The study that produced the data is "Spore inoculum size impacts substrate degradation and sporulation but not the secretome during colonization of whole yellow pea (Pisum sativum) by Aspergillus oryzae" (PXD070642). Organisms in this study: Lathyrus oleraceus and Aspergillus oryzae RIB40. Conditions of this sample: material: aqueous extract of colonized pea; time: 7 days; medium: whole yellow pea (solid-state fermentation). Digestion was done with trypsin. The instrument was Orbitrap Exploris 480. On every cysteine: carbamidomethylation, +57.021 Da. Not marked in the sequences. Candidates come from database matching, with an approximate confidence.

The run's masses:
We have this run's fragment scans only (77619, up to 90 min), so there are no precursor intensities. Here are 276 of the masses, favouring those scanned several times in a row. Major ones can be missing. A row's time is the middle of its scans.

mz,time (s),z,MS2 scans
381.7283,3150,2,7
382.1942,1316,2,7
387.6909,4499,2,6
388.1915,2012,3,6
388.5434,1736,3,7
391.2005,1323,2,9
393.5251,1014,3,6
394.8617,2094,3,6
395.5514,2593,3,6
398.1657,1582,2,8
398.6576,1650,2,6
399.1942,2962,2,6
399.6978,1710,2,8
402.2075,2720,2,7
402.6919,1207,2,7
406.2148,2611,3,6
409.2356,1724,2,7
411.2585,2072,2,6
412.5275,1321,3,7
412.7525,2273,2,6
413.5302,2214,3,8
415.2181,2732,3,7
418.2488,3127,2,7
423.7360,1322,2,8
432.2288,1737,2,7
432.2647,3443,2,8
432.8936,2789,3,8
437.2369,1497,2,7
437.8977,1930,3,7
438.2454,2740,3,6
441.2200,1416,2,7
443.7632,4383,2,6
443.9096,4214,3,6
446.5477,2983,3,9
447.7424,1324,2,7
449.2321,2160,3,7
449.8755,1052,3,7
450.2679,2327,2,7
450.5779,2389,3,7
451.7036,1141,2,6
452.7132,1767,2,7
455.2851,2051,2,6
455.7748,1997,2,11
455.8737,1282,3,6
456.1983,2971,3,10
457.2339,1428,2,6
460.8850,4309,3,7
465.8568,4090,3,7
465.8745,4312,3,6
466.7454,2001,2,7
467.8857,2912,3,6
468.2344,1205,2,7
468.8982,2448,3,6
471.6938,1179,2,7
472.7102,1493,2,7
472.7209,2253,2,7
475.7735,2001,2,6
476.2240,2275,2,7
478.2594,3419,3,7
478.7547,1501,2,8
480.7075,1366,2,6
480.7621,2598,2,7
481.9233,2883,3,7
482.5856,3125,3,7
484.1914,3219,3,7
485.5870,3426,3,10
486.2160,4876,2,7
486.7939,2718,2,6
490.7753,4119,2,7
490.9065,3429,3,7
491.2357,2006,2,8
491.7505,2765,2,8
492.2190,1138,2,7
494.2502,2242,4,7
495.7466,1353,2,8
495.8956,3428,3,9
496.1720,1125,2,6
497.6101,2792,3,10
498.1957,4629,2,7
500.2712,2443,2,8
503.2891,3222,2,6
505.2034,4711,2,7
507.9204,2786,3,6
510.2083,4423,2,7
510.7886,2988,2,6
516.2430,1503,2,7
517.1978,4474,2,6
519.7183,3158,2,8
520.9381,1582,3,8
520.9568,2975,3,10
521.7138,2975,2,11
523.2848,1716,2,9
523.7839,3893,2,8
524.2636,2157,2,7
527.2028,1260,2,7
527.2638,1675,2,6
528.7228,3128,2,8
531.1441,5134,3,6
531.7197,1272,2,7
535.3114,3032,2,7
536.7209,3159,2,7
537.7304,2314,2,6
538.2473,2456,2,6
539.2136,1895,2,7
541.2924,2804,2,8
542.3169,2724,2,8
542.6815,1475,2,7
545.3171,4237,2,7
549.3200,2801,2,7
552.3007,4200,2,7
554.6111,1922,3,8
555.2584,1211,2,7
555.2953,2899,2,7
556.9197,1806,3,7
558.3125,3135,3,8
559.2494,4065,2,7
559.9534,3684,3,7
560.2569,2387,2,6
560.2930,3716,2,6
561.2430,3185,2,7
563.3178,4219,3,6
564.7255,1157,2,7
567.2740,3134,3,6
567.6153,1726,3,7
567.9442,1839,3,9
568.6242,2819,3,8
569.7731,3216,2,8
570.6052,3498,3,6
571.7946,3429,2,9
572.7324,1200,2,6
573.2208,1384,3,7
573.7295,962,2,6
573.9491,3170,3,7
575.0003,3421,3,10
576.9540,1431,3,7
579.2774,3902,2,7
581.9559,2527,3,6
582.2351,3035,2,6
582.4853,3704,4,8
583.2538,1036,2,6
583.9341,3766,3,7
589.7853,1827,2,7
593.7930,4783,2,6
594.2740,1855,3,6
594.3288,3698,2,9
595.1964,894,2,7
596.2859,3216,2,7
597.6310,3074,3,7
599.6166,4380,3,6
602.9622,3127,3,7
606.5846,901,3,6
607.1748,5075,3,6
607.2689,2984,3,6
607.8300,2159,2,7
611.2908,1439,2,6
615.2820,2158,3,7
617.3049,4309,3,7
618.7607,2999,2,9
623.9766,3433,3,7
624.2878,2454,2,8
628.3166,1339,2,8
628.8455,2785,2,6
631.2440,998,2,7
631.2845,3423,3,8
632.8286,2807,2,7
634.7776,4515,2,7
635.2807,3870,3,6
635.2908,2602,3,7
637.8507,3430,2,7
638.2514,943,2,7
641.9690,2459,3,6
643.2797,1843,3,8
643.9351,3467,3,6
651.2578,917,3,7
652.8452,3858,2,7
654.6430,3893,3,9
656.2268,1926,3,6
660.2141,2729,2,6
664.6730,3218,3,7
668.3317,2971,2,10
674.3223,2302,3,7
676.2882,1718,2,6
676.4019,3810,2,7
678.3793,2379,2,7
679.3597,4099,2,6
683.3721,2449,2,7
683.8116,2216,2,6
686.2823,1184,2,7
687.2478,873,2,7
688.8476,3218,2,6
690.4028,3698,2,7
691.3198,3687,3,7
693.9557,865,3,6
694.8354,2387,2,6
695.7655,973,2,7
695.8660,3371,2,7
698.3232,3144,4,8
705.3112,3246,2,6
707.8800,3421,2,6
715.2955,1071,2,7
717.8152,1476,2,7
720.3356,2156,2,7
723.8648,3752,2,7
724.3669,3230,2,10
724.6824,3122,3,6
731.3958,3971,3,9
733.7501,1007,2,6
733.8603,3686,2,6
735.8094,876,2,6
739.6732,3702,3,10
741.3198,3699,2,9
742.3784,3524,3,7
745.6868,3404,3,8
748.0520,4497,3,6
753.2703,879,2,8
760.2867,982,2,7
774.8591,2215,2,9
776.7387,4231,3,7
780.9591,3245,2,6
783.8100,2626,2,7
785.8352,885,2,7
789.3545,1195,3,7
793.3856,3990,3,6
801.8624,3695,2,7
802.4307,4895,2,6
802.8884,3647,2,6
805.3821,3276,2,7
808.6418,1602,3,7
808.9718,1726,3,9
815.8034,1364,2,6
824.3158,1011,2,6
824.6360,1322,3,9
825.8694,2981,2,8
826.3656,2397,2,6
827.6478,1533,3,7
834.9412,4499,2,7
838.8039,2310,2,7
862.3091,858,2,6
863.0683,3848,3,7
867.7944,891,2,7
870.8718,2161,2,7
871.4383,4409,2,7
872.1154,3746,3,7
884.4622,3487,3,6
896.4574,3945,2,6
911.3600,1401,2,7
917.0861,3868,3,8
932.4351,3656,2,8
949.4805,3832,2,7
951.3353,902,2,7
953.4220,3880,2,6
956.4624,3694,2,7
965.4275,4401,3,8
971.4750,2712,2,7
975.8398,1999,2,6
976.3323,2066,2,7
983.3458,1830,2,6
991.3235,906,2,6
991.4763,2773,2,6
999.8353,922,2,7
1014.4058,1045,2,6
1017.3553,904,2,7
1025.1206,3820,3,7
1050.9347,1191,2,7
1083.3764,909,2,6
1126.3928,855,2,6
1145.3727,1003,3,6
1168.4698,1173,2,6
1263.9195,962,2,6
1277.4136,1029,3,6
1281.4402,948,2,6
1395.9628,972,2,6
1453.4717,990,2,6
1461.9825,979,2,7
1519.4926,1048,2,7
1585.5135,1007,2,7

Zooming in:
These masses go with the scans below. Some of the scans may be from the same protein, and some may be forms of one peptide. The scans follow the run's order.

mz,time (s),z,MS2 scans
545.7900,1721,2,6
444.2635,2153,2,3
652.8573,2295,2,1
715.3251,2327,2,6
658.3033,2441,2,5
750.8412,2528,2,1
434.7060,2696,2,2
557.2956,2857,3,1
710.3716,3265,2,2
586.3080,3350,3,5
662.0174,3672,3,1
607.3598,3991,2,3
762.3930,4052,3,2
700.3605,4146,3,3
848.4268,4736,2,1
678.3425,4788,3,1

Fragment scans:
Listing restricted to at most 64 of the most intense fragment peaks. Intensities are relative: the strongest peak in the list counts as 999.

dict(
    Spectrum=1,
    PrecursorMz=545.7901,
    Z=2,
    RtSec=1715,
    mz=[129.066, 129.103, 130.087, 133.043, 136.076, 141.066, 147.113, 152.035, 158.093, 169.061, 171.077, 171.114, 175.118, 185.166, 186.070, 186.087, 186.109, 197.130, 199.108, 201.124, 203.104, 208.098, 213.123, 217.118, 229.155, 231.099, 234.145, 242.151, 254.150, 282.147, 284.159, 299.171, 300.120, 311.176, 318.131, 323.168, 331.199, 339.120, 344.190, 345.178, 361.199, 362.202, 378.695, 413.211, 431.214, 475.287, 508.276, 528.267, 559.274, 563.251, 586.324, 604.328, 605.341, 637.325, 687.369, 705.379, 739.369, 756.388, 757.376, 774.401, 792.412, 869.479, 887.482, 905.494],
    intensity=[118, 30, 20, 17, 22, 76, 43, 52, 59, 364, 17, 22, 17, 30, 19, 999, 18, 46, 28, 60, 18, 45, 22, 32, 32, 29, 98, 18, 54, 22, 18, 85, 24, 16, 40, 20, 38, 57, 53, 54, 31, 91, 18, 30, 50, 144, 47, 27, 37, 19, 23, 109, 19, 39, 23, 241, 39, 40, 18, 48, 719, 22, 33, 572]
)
Potential peptides:
1) GQLSTELQSK [0.99]
From: Cell wall mannoprotein 1 (AO090023000804, Q2UGK8)
Fragment ions: 129.103 (y1-H2O), 130.087 (y1-NH3), 147.113 (y1), 158.093 (a2), 169.061 (b2-NH3), 186.087 (b2), 201.124 (LS internal), 203.104 (TE-CO internal), 217.118 (y2-NH3), 231.099 (TE internal), 234.145 (y2), 242.151 (QL internal), 282.147 (b3-NH3), 299.171 (b3), 300.120 (STE-H2O internal), 318.131 (STE internal), 344.190 (y3-H2O), 345.178 (y3-NH3), 362.202 (y3), 431.214 (LSTE internal), 475.287 (y4), 508.276 (y9-H2O++), 586.324 (y5-H2O), 604.328 (y5), 687.369 (y6-H2O), 705.379 (y6), 774.401 (y7-H2O), 792.412 (y7), 887.482 (y8-H2O), 905.494 (y8)

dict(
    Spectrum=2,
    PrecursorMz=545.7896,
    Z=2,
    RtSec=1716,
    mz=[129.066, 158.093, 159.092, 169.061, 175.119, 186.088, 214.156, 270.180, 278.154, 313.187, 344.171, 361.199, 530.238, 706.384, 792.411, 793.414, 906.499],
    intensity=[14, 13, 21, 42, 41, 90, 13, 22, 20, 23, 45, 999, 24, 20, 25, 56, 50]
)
Potential peptides:
1) GQLSTELQSK [0.60]
From: Cell wall mannoprotein 1 (AO090023000804, Q2UGK8), if the peptide is right
Fragment ions: 158.093 (a2), 169.061 (b2-NH3), 186.088 (b2), 792.411 (y7)

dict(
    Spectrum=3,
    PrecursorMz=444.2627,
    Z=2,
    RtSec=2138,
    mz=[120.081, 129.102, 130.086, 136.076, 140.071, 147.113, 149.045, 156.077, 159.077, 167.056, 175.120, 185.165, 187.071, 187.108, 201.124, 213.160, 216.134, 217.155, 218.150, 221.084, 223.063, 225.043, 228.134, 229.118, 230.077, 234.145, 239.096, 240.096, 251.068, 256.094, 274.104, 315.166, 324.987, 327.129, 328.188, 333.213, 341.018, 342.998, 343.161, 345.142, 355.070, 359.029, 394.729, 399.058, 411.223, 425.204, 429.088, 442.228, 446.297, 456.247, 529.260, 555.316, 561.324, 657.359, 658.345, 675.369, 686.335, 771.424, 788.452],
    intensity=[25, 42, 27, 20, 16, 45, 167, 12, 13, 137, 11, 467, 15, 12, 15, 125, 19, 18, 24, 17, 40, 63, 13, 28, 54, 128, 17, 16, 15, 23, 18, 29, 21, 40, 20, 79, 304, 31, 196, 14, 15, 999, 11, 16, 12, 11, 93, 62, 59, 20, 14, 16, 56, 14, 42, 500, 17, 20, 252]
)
Potential peptides:
1) VLNDLVSK [0.99]
From: Cell wall mannoprotein 1 (AO090023000804, Q2UGK8)
Fragment ions: 129.102 (y1-H2O), 130.086 (y1-NH3), 147.113 (y1), 185.165 (a2), 187.108 (VS internal), 201.124 (DL-CO internal), 213.160 (b2), 216.134 (y2-H2O), 228.134 (LN internal), 229.118 (DL internal), 230.077 (ND internal), 234.145 (y2), 328.188 (DLV internal), 333.213 (y3), 343.161 (LND internal), 394.729 (y7++), 425.204 (b4-NH3), 442.228 (b4), 446.297 (y4), 456.247 (LNDL internal), 555.316 (b5), 561.324 (y5), 657.359 (y6-H2O), 658.345 (y6-NH3), 675.369 (y6), 771.424 (y7-NH3), 788.452 (y7)

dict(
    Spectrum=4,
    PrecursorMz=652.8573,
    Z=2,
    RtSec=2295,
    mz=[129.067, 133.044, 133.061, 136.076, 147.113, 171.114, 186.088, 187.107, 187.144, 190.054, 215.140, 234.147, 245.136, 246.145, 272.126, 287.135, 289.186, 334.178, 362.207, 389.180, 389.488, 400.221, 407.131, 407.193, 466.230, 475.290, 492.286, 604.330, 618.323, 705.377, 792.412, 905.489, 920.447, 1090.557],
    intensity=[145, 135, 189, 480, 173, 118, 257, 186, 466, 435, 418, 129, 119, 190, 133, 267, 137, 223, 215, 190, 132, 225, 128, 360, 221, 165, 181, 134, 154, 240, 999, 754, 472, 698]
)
Against scan 1, this peptide measures about 214.13 Da heavier. Shared peaks include that scan's y1, y2, y3, y4, y5, y6, y7 and y8. Moved by the same mass: that scan's b2 to 400.221 (b4 here).
Potential peptides:
1) LTGQLSTELQSK [0.99]
From: Cell wall mannoprotein 1 (AO090023000804, Q2UGK8)
Fragment ions: 147.113 (y1), 186.088 (GQ internal), 187.144 (a2), 215.140 (b2), 234.147 (y2), 287.135 (TGQ internal), 362.207 (y3), 400.221 (b4), 475.290 (y4), 604.330 (y5), 705.377 (y6), 792.412 (y7), 905.489 (y8), 1090.557 (y10)

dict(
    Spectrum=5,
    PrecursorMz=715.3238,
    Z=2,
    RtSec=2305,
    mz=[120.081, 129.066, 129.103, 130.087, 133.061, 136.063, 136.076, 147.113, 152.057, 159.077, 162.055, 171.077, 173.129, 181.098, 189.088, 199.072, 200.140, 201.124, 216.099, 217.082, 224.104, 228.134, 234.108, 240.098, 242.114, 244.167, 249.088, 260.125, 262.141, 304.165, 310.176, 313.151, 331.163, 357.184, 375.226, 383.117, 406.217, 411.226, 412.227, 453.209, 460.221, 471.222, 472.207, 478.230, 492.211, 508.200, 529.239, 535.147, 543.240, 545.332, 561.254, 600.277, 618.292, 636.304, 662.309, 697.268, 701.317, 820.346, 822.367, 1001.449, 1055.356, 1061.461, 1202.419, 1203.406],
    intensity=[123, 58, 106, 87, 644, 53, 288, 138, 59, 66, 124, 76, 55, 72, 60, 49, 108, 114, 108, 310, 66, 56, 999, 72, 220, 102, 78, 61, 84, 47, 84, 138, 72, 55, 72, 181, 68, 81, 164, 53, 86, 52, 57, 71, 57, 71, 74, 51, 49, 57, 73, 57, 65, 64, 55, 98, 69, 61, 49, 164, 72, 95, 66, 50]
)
Potential peptides:
1) ASTAFSAADSTSVTN [0.99]
From: Cell wall mannoprotein 1 (AO090023000804, Q2UGK8)
Fragment ions: 120.081 (immonium F), 133.061 (y1), 159.077 (b2), 171.077 (ST-H2O internal), 173.129 (VT-CO internal), 189.088 (ST internal), 201.124 (VT internal), 216.099 (y2-H2O), 217.082 (y2-NH3), 234.108 (y2), 242.114 (b3-H2O), 260.125 (b3), 313.151 (b4-H2O), 331.163 (b4), 460.221 (b5-H2O), 478.230 (b5), 618.292 (b7-H2O), 636.304 (b7), 822.367 (b9)

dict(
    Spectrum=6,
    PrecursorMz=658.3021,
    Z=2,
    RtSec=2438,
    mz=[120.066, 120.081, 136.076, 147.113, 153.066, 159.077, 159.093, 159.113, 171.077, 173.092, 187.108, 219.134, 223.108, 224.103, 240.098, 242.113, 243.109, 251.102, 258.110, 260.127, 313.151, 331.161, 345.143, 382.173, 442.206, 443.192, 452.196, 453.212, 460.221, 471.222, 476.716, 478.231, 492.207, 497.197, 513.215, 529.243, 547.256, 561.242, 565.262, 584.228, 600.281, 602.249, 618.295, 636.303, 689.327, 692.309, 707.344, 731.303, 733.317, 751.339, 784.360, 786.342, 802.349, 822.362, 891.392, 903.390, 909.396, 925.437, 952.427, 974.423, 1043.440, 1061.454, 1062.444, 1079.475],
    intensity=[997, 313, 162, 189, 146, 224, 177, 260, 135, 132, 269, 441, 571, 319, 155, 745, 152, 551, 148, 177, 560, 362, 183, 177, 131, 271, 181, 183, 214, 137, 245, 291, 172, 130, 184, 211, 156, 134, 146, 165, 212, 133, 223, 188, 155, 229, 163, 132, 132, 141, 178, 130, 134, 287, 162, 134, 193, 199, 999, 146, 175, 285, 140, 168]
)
Relative to scan 5, this peptide measures about 114.04 Da lighter. The peaks in common include scan 5's b2, b3, b4, b5, b7 and b9. Moved by the same mass: that scan's y2 to 120.066 (y1 here).
Potential peptides:
1) ASTAFSAADSTSVT [0.99]
From: Cell wall mannoprotein 1 (AO090023000804, Q2UGK8)
Fragment ions: 120.066 (y1), 120.081 (immonium F), 159.077 (b2), 159.113 (SV-CO internal), 173.092 (TA internal), 187.108 (SV internal), 219.134 (y2), 242.113 (b3-H2O), 258.110 (AAD internal), 260.127 (b3), 313.151 (b4-H2O), 331.161 (b4), 345.143 (SAAD internal), 460.221 (b5-H2O), 478.231 (b5), 547.256 (b6-H2O), 565.262 (b6), 618.295 (b7-H2O), 636.303 (b7), 689.327 (b8-H2O), 707.344 (b8), 822.362 (b9), 891.392 (b10-H2O), 909.396 (b10), 1079.475 (b12-H2O)

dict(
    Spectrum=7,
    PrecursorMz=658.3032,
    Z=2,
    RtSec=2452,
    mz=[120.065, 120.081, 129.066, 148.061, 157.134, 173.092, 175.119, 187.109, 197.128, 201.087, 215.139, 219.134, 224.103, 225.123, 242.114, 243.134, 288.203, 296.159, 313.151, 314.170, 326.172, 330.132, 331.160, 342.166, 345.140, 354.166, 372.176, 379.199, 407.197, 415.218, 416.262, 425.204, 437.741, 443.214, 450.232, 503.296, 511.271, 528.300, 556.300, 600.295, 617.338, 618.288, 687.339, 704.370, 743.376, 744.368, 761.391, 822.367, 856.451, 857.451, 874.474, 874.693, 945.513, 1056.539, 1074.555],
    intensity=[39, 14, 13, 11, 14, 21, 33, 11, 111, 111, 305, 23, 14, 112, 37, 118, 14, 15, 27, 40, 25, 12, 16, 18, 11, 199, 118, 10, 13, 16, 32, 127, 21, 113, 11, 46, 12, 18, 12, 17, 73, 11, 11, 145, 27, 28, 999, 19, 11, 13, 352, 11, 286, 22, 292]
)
The same precursor as scan 6 and at about the same time. Shared peaks include scan 6's b4, b9, y1 and y2.
Potential peptides:
1) ASTAFSAADSTSVT [0.85]
From: Cell wall mannoprotein 1 (AO090023000804, Q2UGK8)
Fragment ions: 120.065 (y1), 120.081 (immonium F), 219.134 (y2), 242.114 (b3-H2O), 313.151 (b4-H2O), 331.160 (b4), 618.288 (b7-H2O), 822.367 (b9)

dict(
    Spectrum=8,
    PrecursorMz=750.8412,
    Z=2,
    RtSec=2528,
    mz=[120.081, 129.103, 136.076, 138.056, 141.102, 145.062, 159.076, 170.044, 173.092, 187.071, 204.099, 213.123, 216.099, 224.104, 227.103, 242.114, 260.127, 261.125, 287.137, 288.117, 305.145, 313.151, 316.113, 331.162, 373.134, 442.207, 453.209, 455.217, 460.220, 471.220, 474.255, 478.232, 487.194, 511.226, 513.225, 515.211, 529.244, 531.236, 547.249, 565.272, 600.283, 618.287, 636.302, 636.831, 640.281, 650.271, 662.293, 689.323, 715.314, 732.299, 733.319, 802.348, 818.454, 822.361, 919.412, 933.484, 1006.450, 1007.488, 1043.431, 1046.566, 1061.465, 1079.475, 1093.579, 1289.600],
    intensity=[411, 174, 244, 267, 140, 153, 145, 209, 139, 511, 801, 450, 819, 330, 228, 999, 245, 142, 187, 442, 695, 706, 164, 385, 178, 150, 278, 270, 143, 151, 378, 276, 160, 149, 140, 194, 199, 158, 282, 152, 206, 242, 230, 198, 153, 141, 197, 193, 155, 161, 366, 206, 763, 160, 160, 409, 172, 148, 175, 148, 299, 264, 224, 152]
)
Against scan 5, the neutral mass is about 71.03 Da heavier. Shared peaks include that scan's b2, b3, b4, b5, b7 and b9. Moved by the same mass: scan 5's y1 to 204.099 (y2 here), y2 to 305.145 (y3 here).
Potential peptides:
1) ASTAFSAADSTSVTNA [0.99]
From: Cell wall mannoprotein 1 (AO090023000804, Q2UGK8)
Fragment ions: 120.081 (immonium F), 159.076 (b2), 173.092 (TA internal), 187.071 (y2-NH3), 204.099 (y2), 216.099 (TN internal), 242.114 (b3-H2O), 260.127 (b3), 287.137 (y3-H2O), 288.117 (y3-NH3), 305.145 (y3), 313.151 (b4-H2O), 331.162 (b4), 460.220 (b5-H2O), 478.232 (b5), 547.249 (b6-H2O), 565.272 (b6), 618.287 (b7-H2O), 636.302 (b7), 662.293 (y7-NH3), 689.323 (b8-H2O), 822.361 (b9), 919.412 (y10-NH3), 1006.450 (y11-NH3), 1079.475 (b12-H2O)

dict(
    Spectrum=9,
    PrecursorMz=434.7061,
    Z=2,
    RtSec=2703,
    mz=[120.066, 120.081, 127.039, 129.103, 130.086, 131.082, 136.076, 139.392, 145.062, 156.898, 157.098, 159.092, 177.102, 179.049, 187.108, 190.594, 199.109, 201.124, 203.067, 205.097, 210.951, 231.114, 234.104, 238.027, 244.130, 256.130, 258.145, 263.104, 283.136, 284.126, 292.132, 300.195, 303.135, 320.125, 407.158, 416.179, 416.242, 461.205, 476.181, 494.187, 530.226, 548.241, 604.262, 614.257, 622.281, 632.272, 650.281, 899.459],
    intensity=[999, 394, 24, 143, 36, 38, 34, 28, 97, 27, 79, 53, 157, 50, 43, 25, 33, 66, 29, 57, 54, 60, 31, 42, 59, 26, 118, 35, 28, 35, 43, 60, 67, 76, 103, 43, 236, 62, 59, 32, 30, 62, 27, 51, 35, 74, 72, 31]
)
Potential peptides:
1) SGFDSVGVT [0.99]
From: Cell wall mannoprotein 1 (AO090023000804, Q2UGK8)
Fragment ions: 120.066 (y1), 120.081 (immonium F), 129.103 (VG-CO internal), 145.062 (b2), 157.098 (VG internal), 177.102 (GF-CO internal), 187.108 (SV internal), 201.124 (y2-H2O), 203.067 (DS internal), 205.097 (GF internal), 244.130 (SVG internal), 258.145 (y3-H2O), 263.104 (FD internal), 292.132 (b3), 320.125 (GFD internal), 407.158 (b4), 476.181 (b5-H2O), 494.187 (b5), 622.281 (a7), 632.272 (b7-H2O), 650.281 (b7)

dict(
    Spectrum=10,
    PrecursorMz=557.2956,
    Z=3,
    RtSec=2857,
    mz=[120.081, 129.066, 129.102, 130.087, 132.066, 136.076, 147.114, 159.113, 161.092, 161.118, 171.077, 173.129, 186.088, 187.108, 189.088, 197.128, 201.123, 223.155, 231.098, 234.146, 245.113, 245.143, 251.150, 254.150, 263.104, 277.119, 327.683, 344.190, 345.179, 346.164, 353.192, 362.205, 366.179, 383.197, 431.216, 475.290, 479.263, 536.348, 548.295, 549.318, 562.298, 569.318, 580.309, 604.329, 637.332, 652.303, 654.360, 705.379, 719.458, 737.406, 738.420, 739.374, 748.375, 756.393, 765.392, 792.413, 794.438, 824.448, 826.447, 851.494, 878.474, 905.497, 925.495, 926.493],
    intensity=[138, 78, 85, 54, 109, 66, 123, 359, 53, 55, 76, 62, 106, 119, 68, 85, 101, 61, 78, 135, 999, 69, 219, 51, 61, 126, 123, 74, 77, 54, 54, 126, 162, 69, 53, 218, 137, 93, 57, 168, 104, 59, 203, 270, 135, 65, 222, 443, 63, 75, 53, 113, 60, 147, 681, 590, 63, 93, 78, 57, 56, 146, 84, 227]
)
Against scan 4, this peptide measures about 365.16 Da heavier. The peaks in common include that scan's y1, y2, y3, y4, y5, y6, y7 and y8. Moved by the same mass: scan 4's b2 to 580.309 (b5 here), b4 to 765.392 (b7 here).
Potential peptides:
1) LHDLTGQLSTELQSK [0.99]
From: Cell wall mannoprotein 1 (AO090023000804, Q2UGK8)
Fragment ions: 129.102 (y1-H2O), 130.087 (y1-NH3), 147.114 (y1), 161.092 (ST-CO internal), 171.077 (ST-H2O internal), 173.129 (LS-CO internal), 186.088 (GQ internal), 189.088 (ST internal), 201.123 (LS internal), 223.155 (a2), 231.098 (TE internal), 234.146 (y2), 251.150 (b2), 344.190 (y3-H2O), 345.179 (y3-NH3), 353.192 (y6++), 362.205 (y3), 366.179 (b3), 383.197 (b7++), 431.216 (LSTE internal), 475.290 (y4), 479.263 (b4), 562.298 (b5-H2O), 580.309 (b5), 604.329 (y5), 637.332 (b6), 705.379 (y6), 765.392 (b7), 792.413 (y7), 878.474 (b8), 905.497 (y8)

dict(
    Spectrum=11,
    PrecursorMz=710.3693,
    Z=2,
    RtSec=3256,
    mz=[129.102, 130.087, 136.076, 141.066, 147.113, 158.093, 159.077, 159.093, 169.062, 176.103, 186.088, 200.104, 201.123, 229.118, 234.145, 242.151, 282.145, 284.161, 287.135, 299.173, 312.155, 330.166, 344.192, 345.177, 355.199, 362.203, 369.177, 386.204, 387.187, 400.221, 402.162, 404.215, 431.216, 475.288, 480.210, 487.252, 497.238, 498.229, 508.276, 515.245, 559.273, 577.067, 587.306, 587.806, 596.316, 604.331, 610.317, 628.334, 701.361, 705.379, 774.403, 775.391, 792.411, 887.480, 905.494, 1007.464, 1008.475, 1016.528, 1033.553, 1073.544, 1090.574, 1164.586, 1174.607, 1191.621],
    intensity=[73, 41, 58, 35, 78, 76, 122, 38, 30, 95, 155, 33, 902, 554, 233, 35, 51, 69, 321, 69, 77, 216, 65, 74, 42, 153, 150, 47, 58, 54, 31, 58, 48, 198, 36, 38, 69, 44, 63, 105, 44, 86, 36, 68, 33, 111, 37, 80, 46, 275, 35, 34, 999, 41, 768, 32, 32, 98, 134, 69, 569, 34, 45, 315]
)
Relative to scan 4, the neutral mass is about 115.02 Da heavier. Shared peaks include that scan's y2, y3, y4, y5, y6, y7, y8 and y10. Moved by the same mass: scan 4's b2 to 330.166 (b3 here), b4 to 515.245 (b5 here).
Potential peptides:
1) DLTGQLSTELQSK [0.99]
From: Cell wall mannoprotein 1 (AO090023000804, Q2UGK8)
Fragment ions: 129.102 (y1-H2O), 130.087 (y1-NH3), 141.066 (TG-H2O internal), 147.113 (y1), 158.093 (GQ-CO internal), 159.077 (TG internal), 186.088 (GQ internal), 201.123 (a2), 229.118 (b2), 234.145 (y2), 242.151 (QL internal), 287.135 (TGQ internal), 299.173 (GQL internal), 312.155 (b3-H2O), 330.166 (b3), 344.192 (y3-H2O), 345.177 (y3-NH3), 362.203 (y3), 369.177 (b4-H2O), 386.204 (GQLS internal), 387.187 (b4), 400.221 (LTGQ internal), 431.216 (LSTE internal), 475.288 (y4), 487.252 (a5), 497.238 (b5-H2O), 508.276 (y9-H2O++), 515.245 (b5), 587.306 (y5-NH3), 587.806 (y11-NH3++), 596.316 (y11++), 604.331 (y5), 610.317 (b6-H2O), 628.334 (b6), 701.361 (precursor-H2O++), 705.379 (y6), 774.403 (y7-H2O), 792.411 (y7), 887.480 (y8-H2O), 905.494 (y8), 1016.528 (y9-NH3), 1033.553 (y9), 1073.544 (y10-NH3), 1090.574 (y10), 1191.621 (y11)

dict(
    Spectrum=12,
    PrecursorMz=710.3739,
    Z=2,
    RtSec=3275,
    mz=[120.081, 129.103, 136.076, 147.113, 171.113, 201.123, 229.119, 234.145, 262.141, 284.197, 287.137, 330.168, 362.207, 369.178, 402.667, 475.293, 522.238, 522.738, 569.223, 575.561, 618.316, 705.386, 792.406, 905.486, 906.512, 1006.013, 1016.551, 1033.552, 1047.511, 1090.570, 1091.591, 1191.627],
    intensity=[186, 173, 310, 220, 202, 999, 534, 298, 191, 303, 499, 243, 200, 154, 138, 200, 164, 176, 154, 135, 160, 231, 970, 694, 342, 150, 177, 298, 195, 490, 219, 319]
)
Same precursor as scan 11 and at about the same time. The peaks in common include that scan's y3, y4, y6, y7, y8, y9, y10 and y11.
Potential peptides:
1) DLTGQLSTELQSK [0.90]
From: Cell wall mannoprotein 1 (AO090023000804, Q2UGK8)
Fragment ions: 129.103 (y1-H2O), 147.113 (y1), 201.123 (a2), 229.119 (b2), 234.145 (y2), 287.137 (TGQ internal), 330.168 (b3), 362.207 (y3), 369.178 (b4-H2O), 475.293 (y4), 705.386 (y6), 792.406 (y7), 905.486 (y8), 1033.552 (y9), 1090.570 (y10), 1191.627 (y11)

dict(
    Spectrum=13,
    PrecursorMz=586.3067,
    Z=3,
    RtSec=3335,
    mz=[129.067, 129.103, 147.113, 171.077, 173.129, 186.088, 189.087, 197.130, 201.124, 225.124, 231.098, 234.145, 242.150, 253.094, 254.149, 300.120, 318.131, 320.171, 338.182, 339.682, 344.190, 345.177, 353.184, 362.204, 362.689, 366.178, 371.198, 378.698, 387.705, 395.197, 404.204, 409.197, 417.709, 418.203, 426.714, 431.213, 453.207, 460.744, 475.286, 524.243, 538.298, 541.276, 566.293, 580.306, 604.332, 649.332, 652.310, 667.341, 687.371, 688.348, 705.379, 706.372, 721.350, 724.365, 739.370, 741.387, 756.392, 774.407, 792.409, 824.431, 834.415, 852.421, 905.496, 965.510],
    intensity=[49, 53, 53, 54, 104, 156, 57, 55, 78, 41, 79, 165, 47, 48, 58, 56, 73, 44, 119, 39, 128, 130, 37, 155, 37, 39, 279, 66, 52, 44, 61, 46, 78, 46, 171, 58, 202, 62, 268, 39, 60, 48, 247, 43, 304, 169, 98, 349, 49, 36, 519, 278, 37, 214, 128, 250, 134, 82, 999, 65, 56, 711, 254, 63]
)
Compared with scan 10, the neutral mass is about 87.03 Da heavier. The peaks in common include that scan's y1, y2, y3, y4, y5, y6, y7 and y8. Moved by the same mass: scan 10's b2 to 338.182 (b3 here), b3 to 453.207 (b4 here), b4 to 566.293 (b5 here), b5 to 667.341 (b6 here), b6 to 724.365 (b7 here).
Potential peptides:
1) SLHDLTGQLSTELQSK [0.99]
From: Cell wall mannoprotein 1 (AO090023000804, Q2UGK8)
Fragment ions: 129.103 (y1-H2O), 147.113 (y1), 171.077 (ST-H2O internal), 173.129 (a2), 186.088 (GQ internal), 189.087 (ST internal), 201.124 (b2), 231.098 (TE internal), 234.145 (y2), 242.150 (QL internal), 253.094 (HD internal), 300.120 (STE-H2O internal), 318.131 (STE internal), 320.171 (b3-H2O), 338.182 (b3), 344.190 (y3-H2O), 345.177 (y3-NH3), 362.204 (y3), 362.689 (b7++), 366.178 (LHD internal), 387.705 (y7-H2O++), 417.709 (b8-H2O++), 418.203 (b8-NH3++), 426.714 (b8++), 431.213 (LSTE internal), 453.207 (b4), 475.286 (y4), 538.298 (a5), 566.293 (b5), 580.306 (precursor-H2O+++), 604.332 (y5), 649.332 (b6-H2O), 667.341 (b6), 687.371 (y6-H2O), 688.348 (y6-NH3), 705.379 (y6), 724.365 (b7), 774.407 (y7-H2O), 792.409 (y7), 824.431 (a8), 834.415 (b8-H2O), 852.421 (b8), 905.496 (y8), 965.510 (b9)

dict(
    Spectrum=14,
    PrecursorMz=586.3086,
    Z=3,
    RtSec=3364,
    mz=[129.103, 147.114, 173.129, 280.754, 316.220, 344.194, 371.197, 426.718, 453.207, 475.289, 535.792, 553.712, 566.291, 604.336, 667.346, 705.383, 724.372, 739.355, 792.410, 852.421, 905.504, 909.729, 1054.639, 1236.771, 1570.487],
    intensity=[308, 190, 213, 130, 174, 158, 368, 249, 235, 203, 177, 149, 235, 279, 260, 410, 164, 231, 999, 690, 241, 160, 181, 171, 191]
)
The same precursor as scan 13 and at about the same time. Shared peaks include that scan's b8, b8++, y1, y4, y5, y6, y7 and y8.
Potential peptides:
1) SLHDLTGQLSTELQSK [0.99]
From: Cell wall mannoprotein 1 (AO090023000804, Q2UGK8)
Fragment ions: 129.103 (y1-H2O), 147.114 (y1), 173.129 (a2), 344.194 (y3-H2O), 371.197 (ELQ internal), 426.718 (b8++), 453.207 (b4), 475.289 (y4), 566.291 (b5), 604.336 (y5), 667.346 (b6), 705.383 (y6), 724.372 (b7), 792.410 (y7), 852.421 (b8), 905.504 (y8)

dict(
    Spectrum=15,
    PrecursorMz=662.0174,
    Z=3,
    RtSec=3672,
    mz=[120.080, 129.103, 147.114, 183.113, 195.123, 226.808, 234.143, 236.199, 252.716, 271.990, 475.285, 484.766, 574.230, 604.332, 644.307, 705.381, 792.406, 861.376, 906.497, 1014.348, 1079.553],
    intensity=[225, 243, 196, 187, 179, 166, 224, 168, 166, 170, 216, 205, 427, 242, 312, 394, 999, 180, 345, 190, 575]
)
Relative to scan 14, the neutral mass is about 227.13 Da heavier. Recurring here: that scan's y1, y4, y5, y6 and y7. Shifted by that mass: that scan's b8 to 1079.553 (b10 here).
Potential peptides:
1) LNSLHDLTGQLSTELQSK [0.90]
From: Cell wall mannoprotein 1 (AO090023000804, Q2UGK8)
Fragment ions: 129.103 (y1-H2O), 147.114 (y1), 234.143 (y2), 475.285 (y4), 604.332 (y5), 705.381 (y6), 792.406 (y7), 1079.553 (b10)

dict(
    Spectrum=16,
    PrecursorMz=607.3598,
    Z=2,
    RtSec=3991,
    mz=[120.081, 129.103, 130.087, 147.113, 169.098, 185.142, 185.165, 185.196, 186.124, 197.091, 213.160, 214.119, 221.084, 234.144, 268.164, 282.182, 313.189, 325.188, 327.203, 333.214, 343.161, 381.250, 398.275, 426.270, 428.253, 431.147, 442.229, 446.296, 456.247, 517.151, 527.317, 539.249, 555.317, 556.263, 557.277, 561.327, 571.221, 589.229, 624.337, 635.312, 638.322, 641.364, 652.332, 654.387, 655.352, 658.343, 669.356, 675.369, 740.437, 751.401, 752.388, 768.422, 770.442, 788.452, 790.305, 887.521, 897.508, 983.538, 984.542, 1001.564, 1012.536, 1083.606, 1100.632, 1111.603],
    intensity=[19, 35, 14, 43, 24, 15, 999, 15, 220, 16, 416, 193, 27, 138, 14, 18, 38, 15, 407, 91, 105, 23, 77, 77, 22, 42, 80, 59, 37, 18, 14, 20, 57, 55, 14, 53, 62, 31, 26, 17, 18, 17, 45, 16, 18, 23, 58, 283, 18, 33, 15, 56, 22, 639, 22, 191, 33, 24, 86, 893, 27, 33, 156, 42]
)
Relative to scan 3, the neutral mass is about 326.19 Da heavier. Shared peaks include scan 3's y1, y2, y3, y4, y5, y6 and y7. Moved by the same mass: scan 3's b4 to 768.422 (b7 here).
Potential peptides:
1) IVNVLNDLVSK [0.99]
From: Cell wall mannoprotein 1 (AO090023000804, Q2UGK8)
Fragment ions: 129.103 (y1-H2O), 130.087 (y1-NH3), 147.113 (y1), 185.165 (a2), 186.124 (VN-CO internal), 213.160 (b2), 214.119 (VN internal), 234.144 (y2), 313.189 (VNV internal), 327.203 (b3), 333.214 (y3), 343.161 (LND internal), 398.275 (a4), 426.270 (b4), 442.229 (VLND internal), 446.296 (y4), 456.247 (LNDL internal), 561.327 (y5), 658.343 (y6-NH3), 675.369 (y6), 751.401 (b7-NH3), 768.422 (b7), 770.442 (y7-H2O), 788.452 (y7), 887.521 (y8), 984.542 (y9-NH3), 1001.564 (y9), 1083.606 (y10-NH3), 1100.632 (y10)

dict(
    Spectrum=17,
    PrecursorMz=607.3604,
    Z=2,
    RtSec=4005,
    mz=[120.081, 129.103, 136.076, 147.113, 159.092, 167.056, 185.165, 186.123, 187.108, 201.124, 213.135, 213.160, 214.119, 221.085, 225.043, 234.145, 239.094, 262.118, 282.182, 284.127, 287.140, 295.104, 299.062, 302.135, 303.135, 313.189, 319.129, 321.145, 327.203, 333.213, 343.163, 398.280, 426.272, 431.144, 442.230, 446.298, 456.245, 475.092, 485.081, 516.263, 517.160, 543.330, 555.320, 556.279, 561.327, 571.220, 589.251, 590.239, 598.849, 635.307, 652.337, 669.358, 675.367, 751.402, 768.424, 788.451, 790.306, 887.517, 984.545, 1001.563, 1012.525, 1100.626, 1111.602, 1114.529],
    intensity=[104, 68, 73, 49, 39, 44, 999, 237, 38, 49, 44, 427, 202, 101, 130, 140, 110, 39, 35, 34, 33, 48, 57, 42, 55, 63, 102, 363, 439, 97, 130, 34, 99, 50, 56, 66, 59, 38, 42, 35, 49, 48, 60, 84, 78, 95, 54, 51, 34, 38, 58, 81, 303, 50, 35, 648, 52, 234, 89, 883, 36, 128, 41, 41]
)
Same precursor as scan 16 and at about the same time. Shared peaks include scan 16's y3, y4, y5, y6, y7, y8, y9 and y10.
Potential peptides:
1) IVNVLNDLVSK [0.99]
From: Cell wall mannoprotein 1 (AO090023000804, Q2UGK8)
Fragment ions: 129.103 (y1-H2O), 147.113 (y1), 185.165 (a2), 186.123 (VN-CO internal), 187.108 (VS internal), 213.160 (b2), 214.119 (VN internal), 234.145 (y2), 313.189 (VNV internal), 327.203 (b3), 333.213 (y3), 343.163 (LND internal), 426.272 (b4), 442.230 (VLND internal), 446.298 (y4), 456.245 (LNDL internal), 561.327 (y5), 598.849 (precursor-NH3++), 675.367 (y6), 751.402 (b7-NH3), 768.424 (b7), 788.451 (y7), 887.517 (y8), 984.545 (y9-NH3), 1001.563 (y9), 1100.626 (y10)

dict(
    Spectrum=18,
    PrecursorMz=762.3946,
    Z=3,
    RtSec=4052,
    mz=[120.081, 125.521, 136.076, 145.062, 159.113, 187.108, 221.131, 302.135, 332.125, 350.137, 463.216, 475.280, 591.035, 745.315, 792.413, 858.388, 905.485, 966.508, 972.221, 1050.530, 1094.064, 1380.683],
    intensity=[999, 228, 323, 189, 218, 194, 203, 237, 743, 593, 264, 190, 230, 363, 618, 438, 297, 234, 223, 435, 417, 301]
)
Against scan 14, the neutral mass is about 528.26 Da heavier. Shared peaks include that scan's y7 and y8. Moved by the same mass: that scan's b8 to 1380.683 (b13 here).
Potential peptides:
1) VSDLNSLHDLTGQLSTELQSK [0.90]
From: Cell wall mannoprotein 1 (AO090023000804, Q2UGK8)
Fragment ions: 159.113 (a2), 187.108 (b2), 302.135 (b3), 792.413 (y7), 905.485 (y8), 1380.683 (b13)

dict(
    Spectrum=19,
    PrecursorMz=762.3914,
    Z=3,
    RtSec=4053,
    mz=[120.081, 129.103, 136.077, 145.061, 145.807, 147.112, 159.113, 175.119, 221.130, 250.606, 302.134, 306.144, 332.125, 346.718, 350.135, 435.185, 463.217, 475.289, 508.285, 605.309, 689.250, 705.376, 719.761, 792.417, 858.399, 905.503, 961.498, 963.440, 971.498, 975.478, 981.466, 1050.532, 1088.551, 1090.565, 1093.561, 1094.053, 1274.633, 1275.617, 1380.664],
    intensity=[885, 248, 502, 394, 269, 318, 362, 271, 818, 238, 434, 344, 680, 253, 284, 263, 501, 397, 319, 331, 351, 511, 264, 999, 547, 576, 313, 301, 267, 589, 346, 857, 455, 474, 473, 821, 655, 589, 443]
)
The same precursor as scan 18 and at about the same time. Recurring here: scan 18's b3, b13, y7 and y8.
Potential peptides:
1) VSDLNSLHDLTGQLSTELQSK [0.90]
From: Cell wall mannoprotein 1 (AO090023000804, Q2UGK8)
Fragment ions: 129.103 (y1-H2O), 147.112 (y1), 159.113 (a2), 302.134 (b3), 475.289 (y4), 705.376 (y6), 792.417 (y7), 905.503 (y8), 963.440 (b9-H2O), 981.466 (b9), 1090.565 (y10), 1093.561 (y20++), 1094.053 (y20++ isotope), 1380.664 (b13)

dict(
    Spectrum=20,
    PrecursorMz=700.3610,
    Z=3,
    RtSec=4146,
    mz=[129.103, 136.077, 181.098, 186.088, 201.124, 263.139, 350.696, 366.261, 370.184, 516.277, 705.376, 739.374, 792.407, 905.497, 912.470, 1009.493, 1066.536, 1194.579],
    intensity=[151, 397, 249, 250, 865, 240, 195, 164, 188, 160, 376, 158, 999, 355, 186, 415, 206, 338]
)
Compared with scan 15, this peptide measures about 115.03 Da heavier. The peaks in common include scan 15's y6 and y7. Shifted by that mass: scan 15's b10 to 1194.579 (b11 here).
Potential peptides:
1) DLNSLHDLTGQLSTELQSK [0.90]
From: Cell wall mannoprotein 1 (AO090023000804, Q2UGK8)
Fragment ions: 129.103 (y1-H2O), 186.088 (GQ internal), 201.124 (a2), 705.376 (y6), 739.374 (b14-H2O++), 792.407 (y7), 905.497 (y8), 1009.493 (b9), 1066.536 (b10), 1194.579 (b11)

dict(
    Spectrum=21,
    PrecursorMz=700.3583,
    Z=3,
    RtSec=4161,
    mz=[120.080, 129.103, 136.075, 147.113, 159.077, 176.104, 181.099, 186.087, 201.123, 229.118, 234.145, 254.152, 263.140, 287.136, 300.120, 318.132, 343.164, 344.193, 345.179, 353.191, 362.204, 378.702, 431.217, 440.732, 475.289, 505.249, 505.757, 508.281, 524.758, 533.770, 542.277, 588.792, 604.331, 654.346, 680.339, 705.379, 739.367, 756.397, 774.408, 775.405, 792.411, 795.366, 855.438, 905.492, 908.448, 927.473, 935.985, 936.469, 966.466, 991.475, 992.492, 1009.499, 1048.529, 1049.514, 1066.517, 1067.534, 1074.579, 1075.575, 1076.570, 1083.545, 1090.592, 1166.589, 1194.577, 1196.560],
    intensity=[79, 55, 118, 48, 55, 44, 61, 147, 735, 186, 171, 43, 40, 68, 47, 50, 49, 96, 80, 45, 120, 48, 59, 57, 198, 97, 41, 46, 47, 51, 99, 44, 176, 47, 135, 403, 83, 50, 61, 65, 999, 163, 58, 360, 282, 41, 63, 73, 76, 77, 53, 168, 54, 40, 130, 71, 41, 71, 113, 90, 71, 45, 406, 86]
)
Same precursor as scan 20 and at about the same time. The peaks in common include that scan's b9, b10, b11, y6, y7 and y8.
Potential peptides:
1) DLNSLHDLTGQLSTELQSK [0.99]
From: Cell wall mannoprotein 1 (AO090023000804, Q2UGK8)
Fragment ions: 129.103 (y1-H2O), 147.113 (y1), 159.077 (TG internal), 186.087 (GQ internal), 201.123 (a2), 229.118 (b2), 234.145 (y2), 287.136 (TGQ internal), 300.120 (STE-H2O internal), 318.132 (STE internal), 343.164 (b3), 344.193 (y3-H2O), 345.179 (y3-NH3), 353.191 (y6++), 362.204 (y3), 431.217 (LSTE internal), 475.289 (y4), 505.249 (b9++), 508.281 (y9-H2O++), 524.758 (b10-H2O++), 533.770 (b10++), 588.792 (b11-H2O++), 604.331 (y5), 680.339 (b6), 705.379 (y6), 739.367 (b14-H2O++), 774.408 (y7-H2O), 792.411 (y7), 795.366 (b7), 905.492 (y8), 908.448 (b8), 927.473 (y17-NH3++), 935.985 (y17++), 991.475 (b9-H2O), 1009.499 (b9), 1066.517 (b10), 1166.589 (a11), 1194.577 (b11)

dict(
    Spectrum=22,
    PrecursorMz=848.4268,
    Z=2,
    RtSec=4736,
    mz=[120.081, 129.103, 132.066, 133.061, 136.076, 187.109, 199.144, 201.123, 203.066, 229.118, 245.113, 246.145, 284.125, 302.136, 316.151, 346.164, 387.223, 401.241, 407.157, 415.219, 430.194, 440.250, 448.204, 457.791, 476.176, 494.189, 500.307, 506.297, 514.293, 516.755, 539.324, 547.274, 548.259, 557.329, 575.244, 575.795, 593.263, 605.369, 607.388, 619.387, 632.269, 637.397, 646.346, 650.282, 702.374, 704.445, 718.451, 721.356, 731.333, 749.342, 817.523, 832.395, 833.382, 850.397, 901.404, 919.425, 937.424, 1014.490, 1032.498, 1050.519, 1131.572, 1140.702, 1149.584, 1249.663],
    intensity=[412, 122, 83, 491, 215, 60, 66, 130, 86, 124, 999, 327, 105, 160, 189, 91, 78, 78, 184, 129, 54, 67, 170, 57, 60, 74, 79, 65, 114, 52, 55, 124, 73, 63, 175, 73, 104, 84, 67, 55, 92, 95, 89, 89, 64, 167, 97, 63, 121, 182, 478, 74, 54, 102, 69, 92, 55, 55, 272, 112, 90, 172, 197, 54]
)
Against scan 9, this peptide measures about 827.44 Da heavier. Recurring here: scan 9's b4, b5 and b7.
Potential peptides:
1) SGFDSVGVTSIVVSDLN [0.99]
From: Cell wall mannoprotein 1 (AO090023000804, Q2UGK8)
Fragment ions: 120.081 (immonium F), 133.061 (y1), 187.109 (SV internal), 199.144 (VV internal), 201.123 (VT internal), 203.066 (DS internal), 229.118 (y2-NH3), 246.145 (y2), 284.125 (DSV-H2O internal), 302.136 (DSV internal), 316.151 (SDL internal), 401.241 (VTSI internal), 407.157 (b4), 415.219 (VSDL internal), 430.194 (y4-H2O), 448.204 (y4), 476.176 (b5-H2O), 494.189 (b5), 547.274 (y5), 575.244 (b6-H2O), 593.263 (b6), 632.269 (b7-H2O), 646.346 (y6), 650.282 (b7), 721.356 (a8), 731.333 (b8-H2O), 749.342 (b8), 832.395 (b9-H2O), 850.397 (b9), 919.425 (b10-H2O), 937.424 (b10), 1032.498 (b11-H2O), 1050.519 (b11), 1131.572 (b12-H2O), 1149.584 (b12)

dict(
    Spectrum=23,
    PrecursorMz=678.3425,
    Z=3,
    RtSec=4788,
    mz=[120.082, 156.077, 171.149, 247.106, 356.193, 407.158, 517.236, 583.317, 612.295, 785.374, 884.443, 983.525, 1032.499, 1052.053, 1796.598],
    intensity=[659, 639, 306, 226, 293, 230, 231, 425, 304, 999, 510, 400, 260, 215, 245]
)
Relative to scan 22, this peptide measures about 337.17 Da heavier. Shared peaks include scan 22's b4. Shifted by that mass: scan 22's y2 to 583.317 (y5 here), y4 to 785.374 (y7 here), y5 to 884.443 (y8 here), y6 to 983.525 (y9 here).
Potential peptides:
1) SGFDSVGVTSIVVSDLNSLH [0.90]
From: Cell wall mannoprotein 1 (AO090023000804, Q2UGK8)
Fragment ions: 120.082 (immonium F), 156.077 (y1), 356.193 (y3), 407.158 (b4), 583.317 (y5), 785.374 (y7), 884.443 (y8), 983.525 (y9), 1032.499 (b11-H2O)

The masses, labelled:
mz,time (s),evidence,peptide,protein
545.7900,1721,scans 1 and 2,GQLSTELQSK,Cell wall mannoprotein 1 (Q2UGK8)
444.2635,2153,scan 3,VLNDLVSK,Cell wall mannoprotein 1 (Q2UGK8)
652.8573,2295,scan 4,LTGQLSTELQSK,Cell wall mannoprotein 1 (Q2UGK8)
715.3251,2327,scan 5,ASTAFSAADSTSVTN,Cell wall mannoprotein 1 (Q2UGK8)
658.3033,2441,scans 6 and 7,ASTAFSAADSTSVT,Cell wall mannoprotein 1 (Q2UGK8)
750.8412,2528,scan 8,ASTAFSAADSTSVTNA,Cell wall mannoprotein 1 (Q2UGK8)
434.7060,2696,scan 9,SGFDSVGVT,Cell wall mannoprotein 1 (Q2UGK8)
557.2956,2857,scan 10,LHDLTGQLSTELQSK,Cell wall mannoprotein 1 (Q2UGK8)
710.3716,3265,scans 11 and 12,DLTGQLSTELQSK,Cell wall mannoprotein 1 (Q2UGK8)
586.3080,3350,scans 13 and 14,SLHDLTGQLSTELQSK,Cell wall mannoprotein 1 (Q2UGK8)
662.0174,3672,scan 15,LNSLHDLTGQLSTELQSK,Cell wall mannoprotein 1 (Q2UGK8)
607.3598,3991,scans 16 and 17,IVNVLNDLVSK,Cell wall mannoprotein 1 (Q2UGK8)
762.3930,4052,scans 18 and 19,VSDLNSLHDLTGQLSTELQSK,Cell wall mannoprotein 1 (Q2UGK8)
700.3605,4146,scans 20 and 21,DLNSLHDLTGQLSTELQSK,Cell wall mannoprotein 1 (Q2UGK8)
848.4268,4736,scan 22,SGFDSVGVTSIVVSDLN,Cell wall mannoprotein 1 (Q2UGK8)
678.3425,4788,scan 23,SGFDSVGVTSIVVSDLNSLH,Cell wall mannoprotein 1 (Q2UGK8)

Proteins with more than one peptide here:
- Scans 1, 3, 4, 5, 6, 7, 8, 9, 10, 11, 12, 13, 14, 15, 16, 17, 18, 19, 20, 21, 22 and 23: 16 peptides of Cell wall mannoprotein 1 (AO090023000804, Q2UGK8). These scans cover residues 132-147, 155-165 and 167-199 of its 227 residues. Scan 2 may belong here too.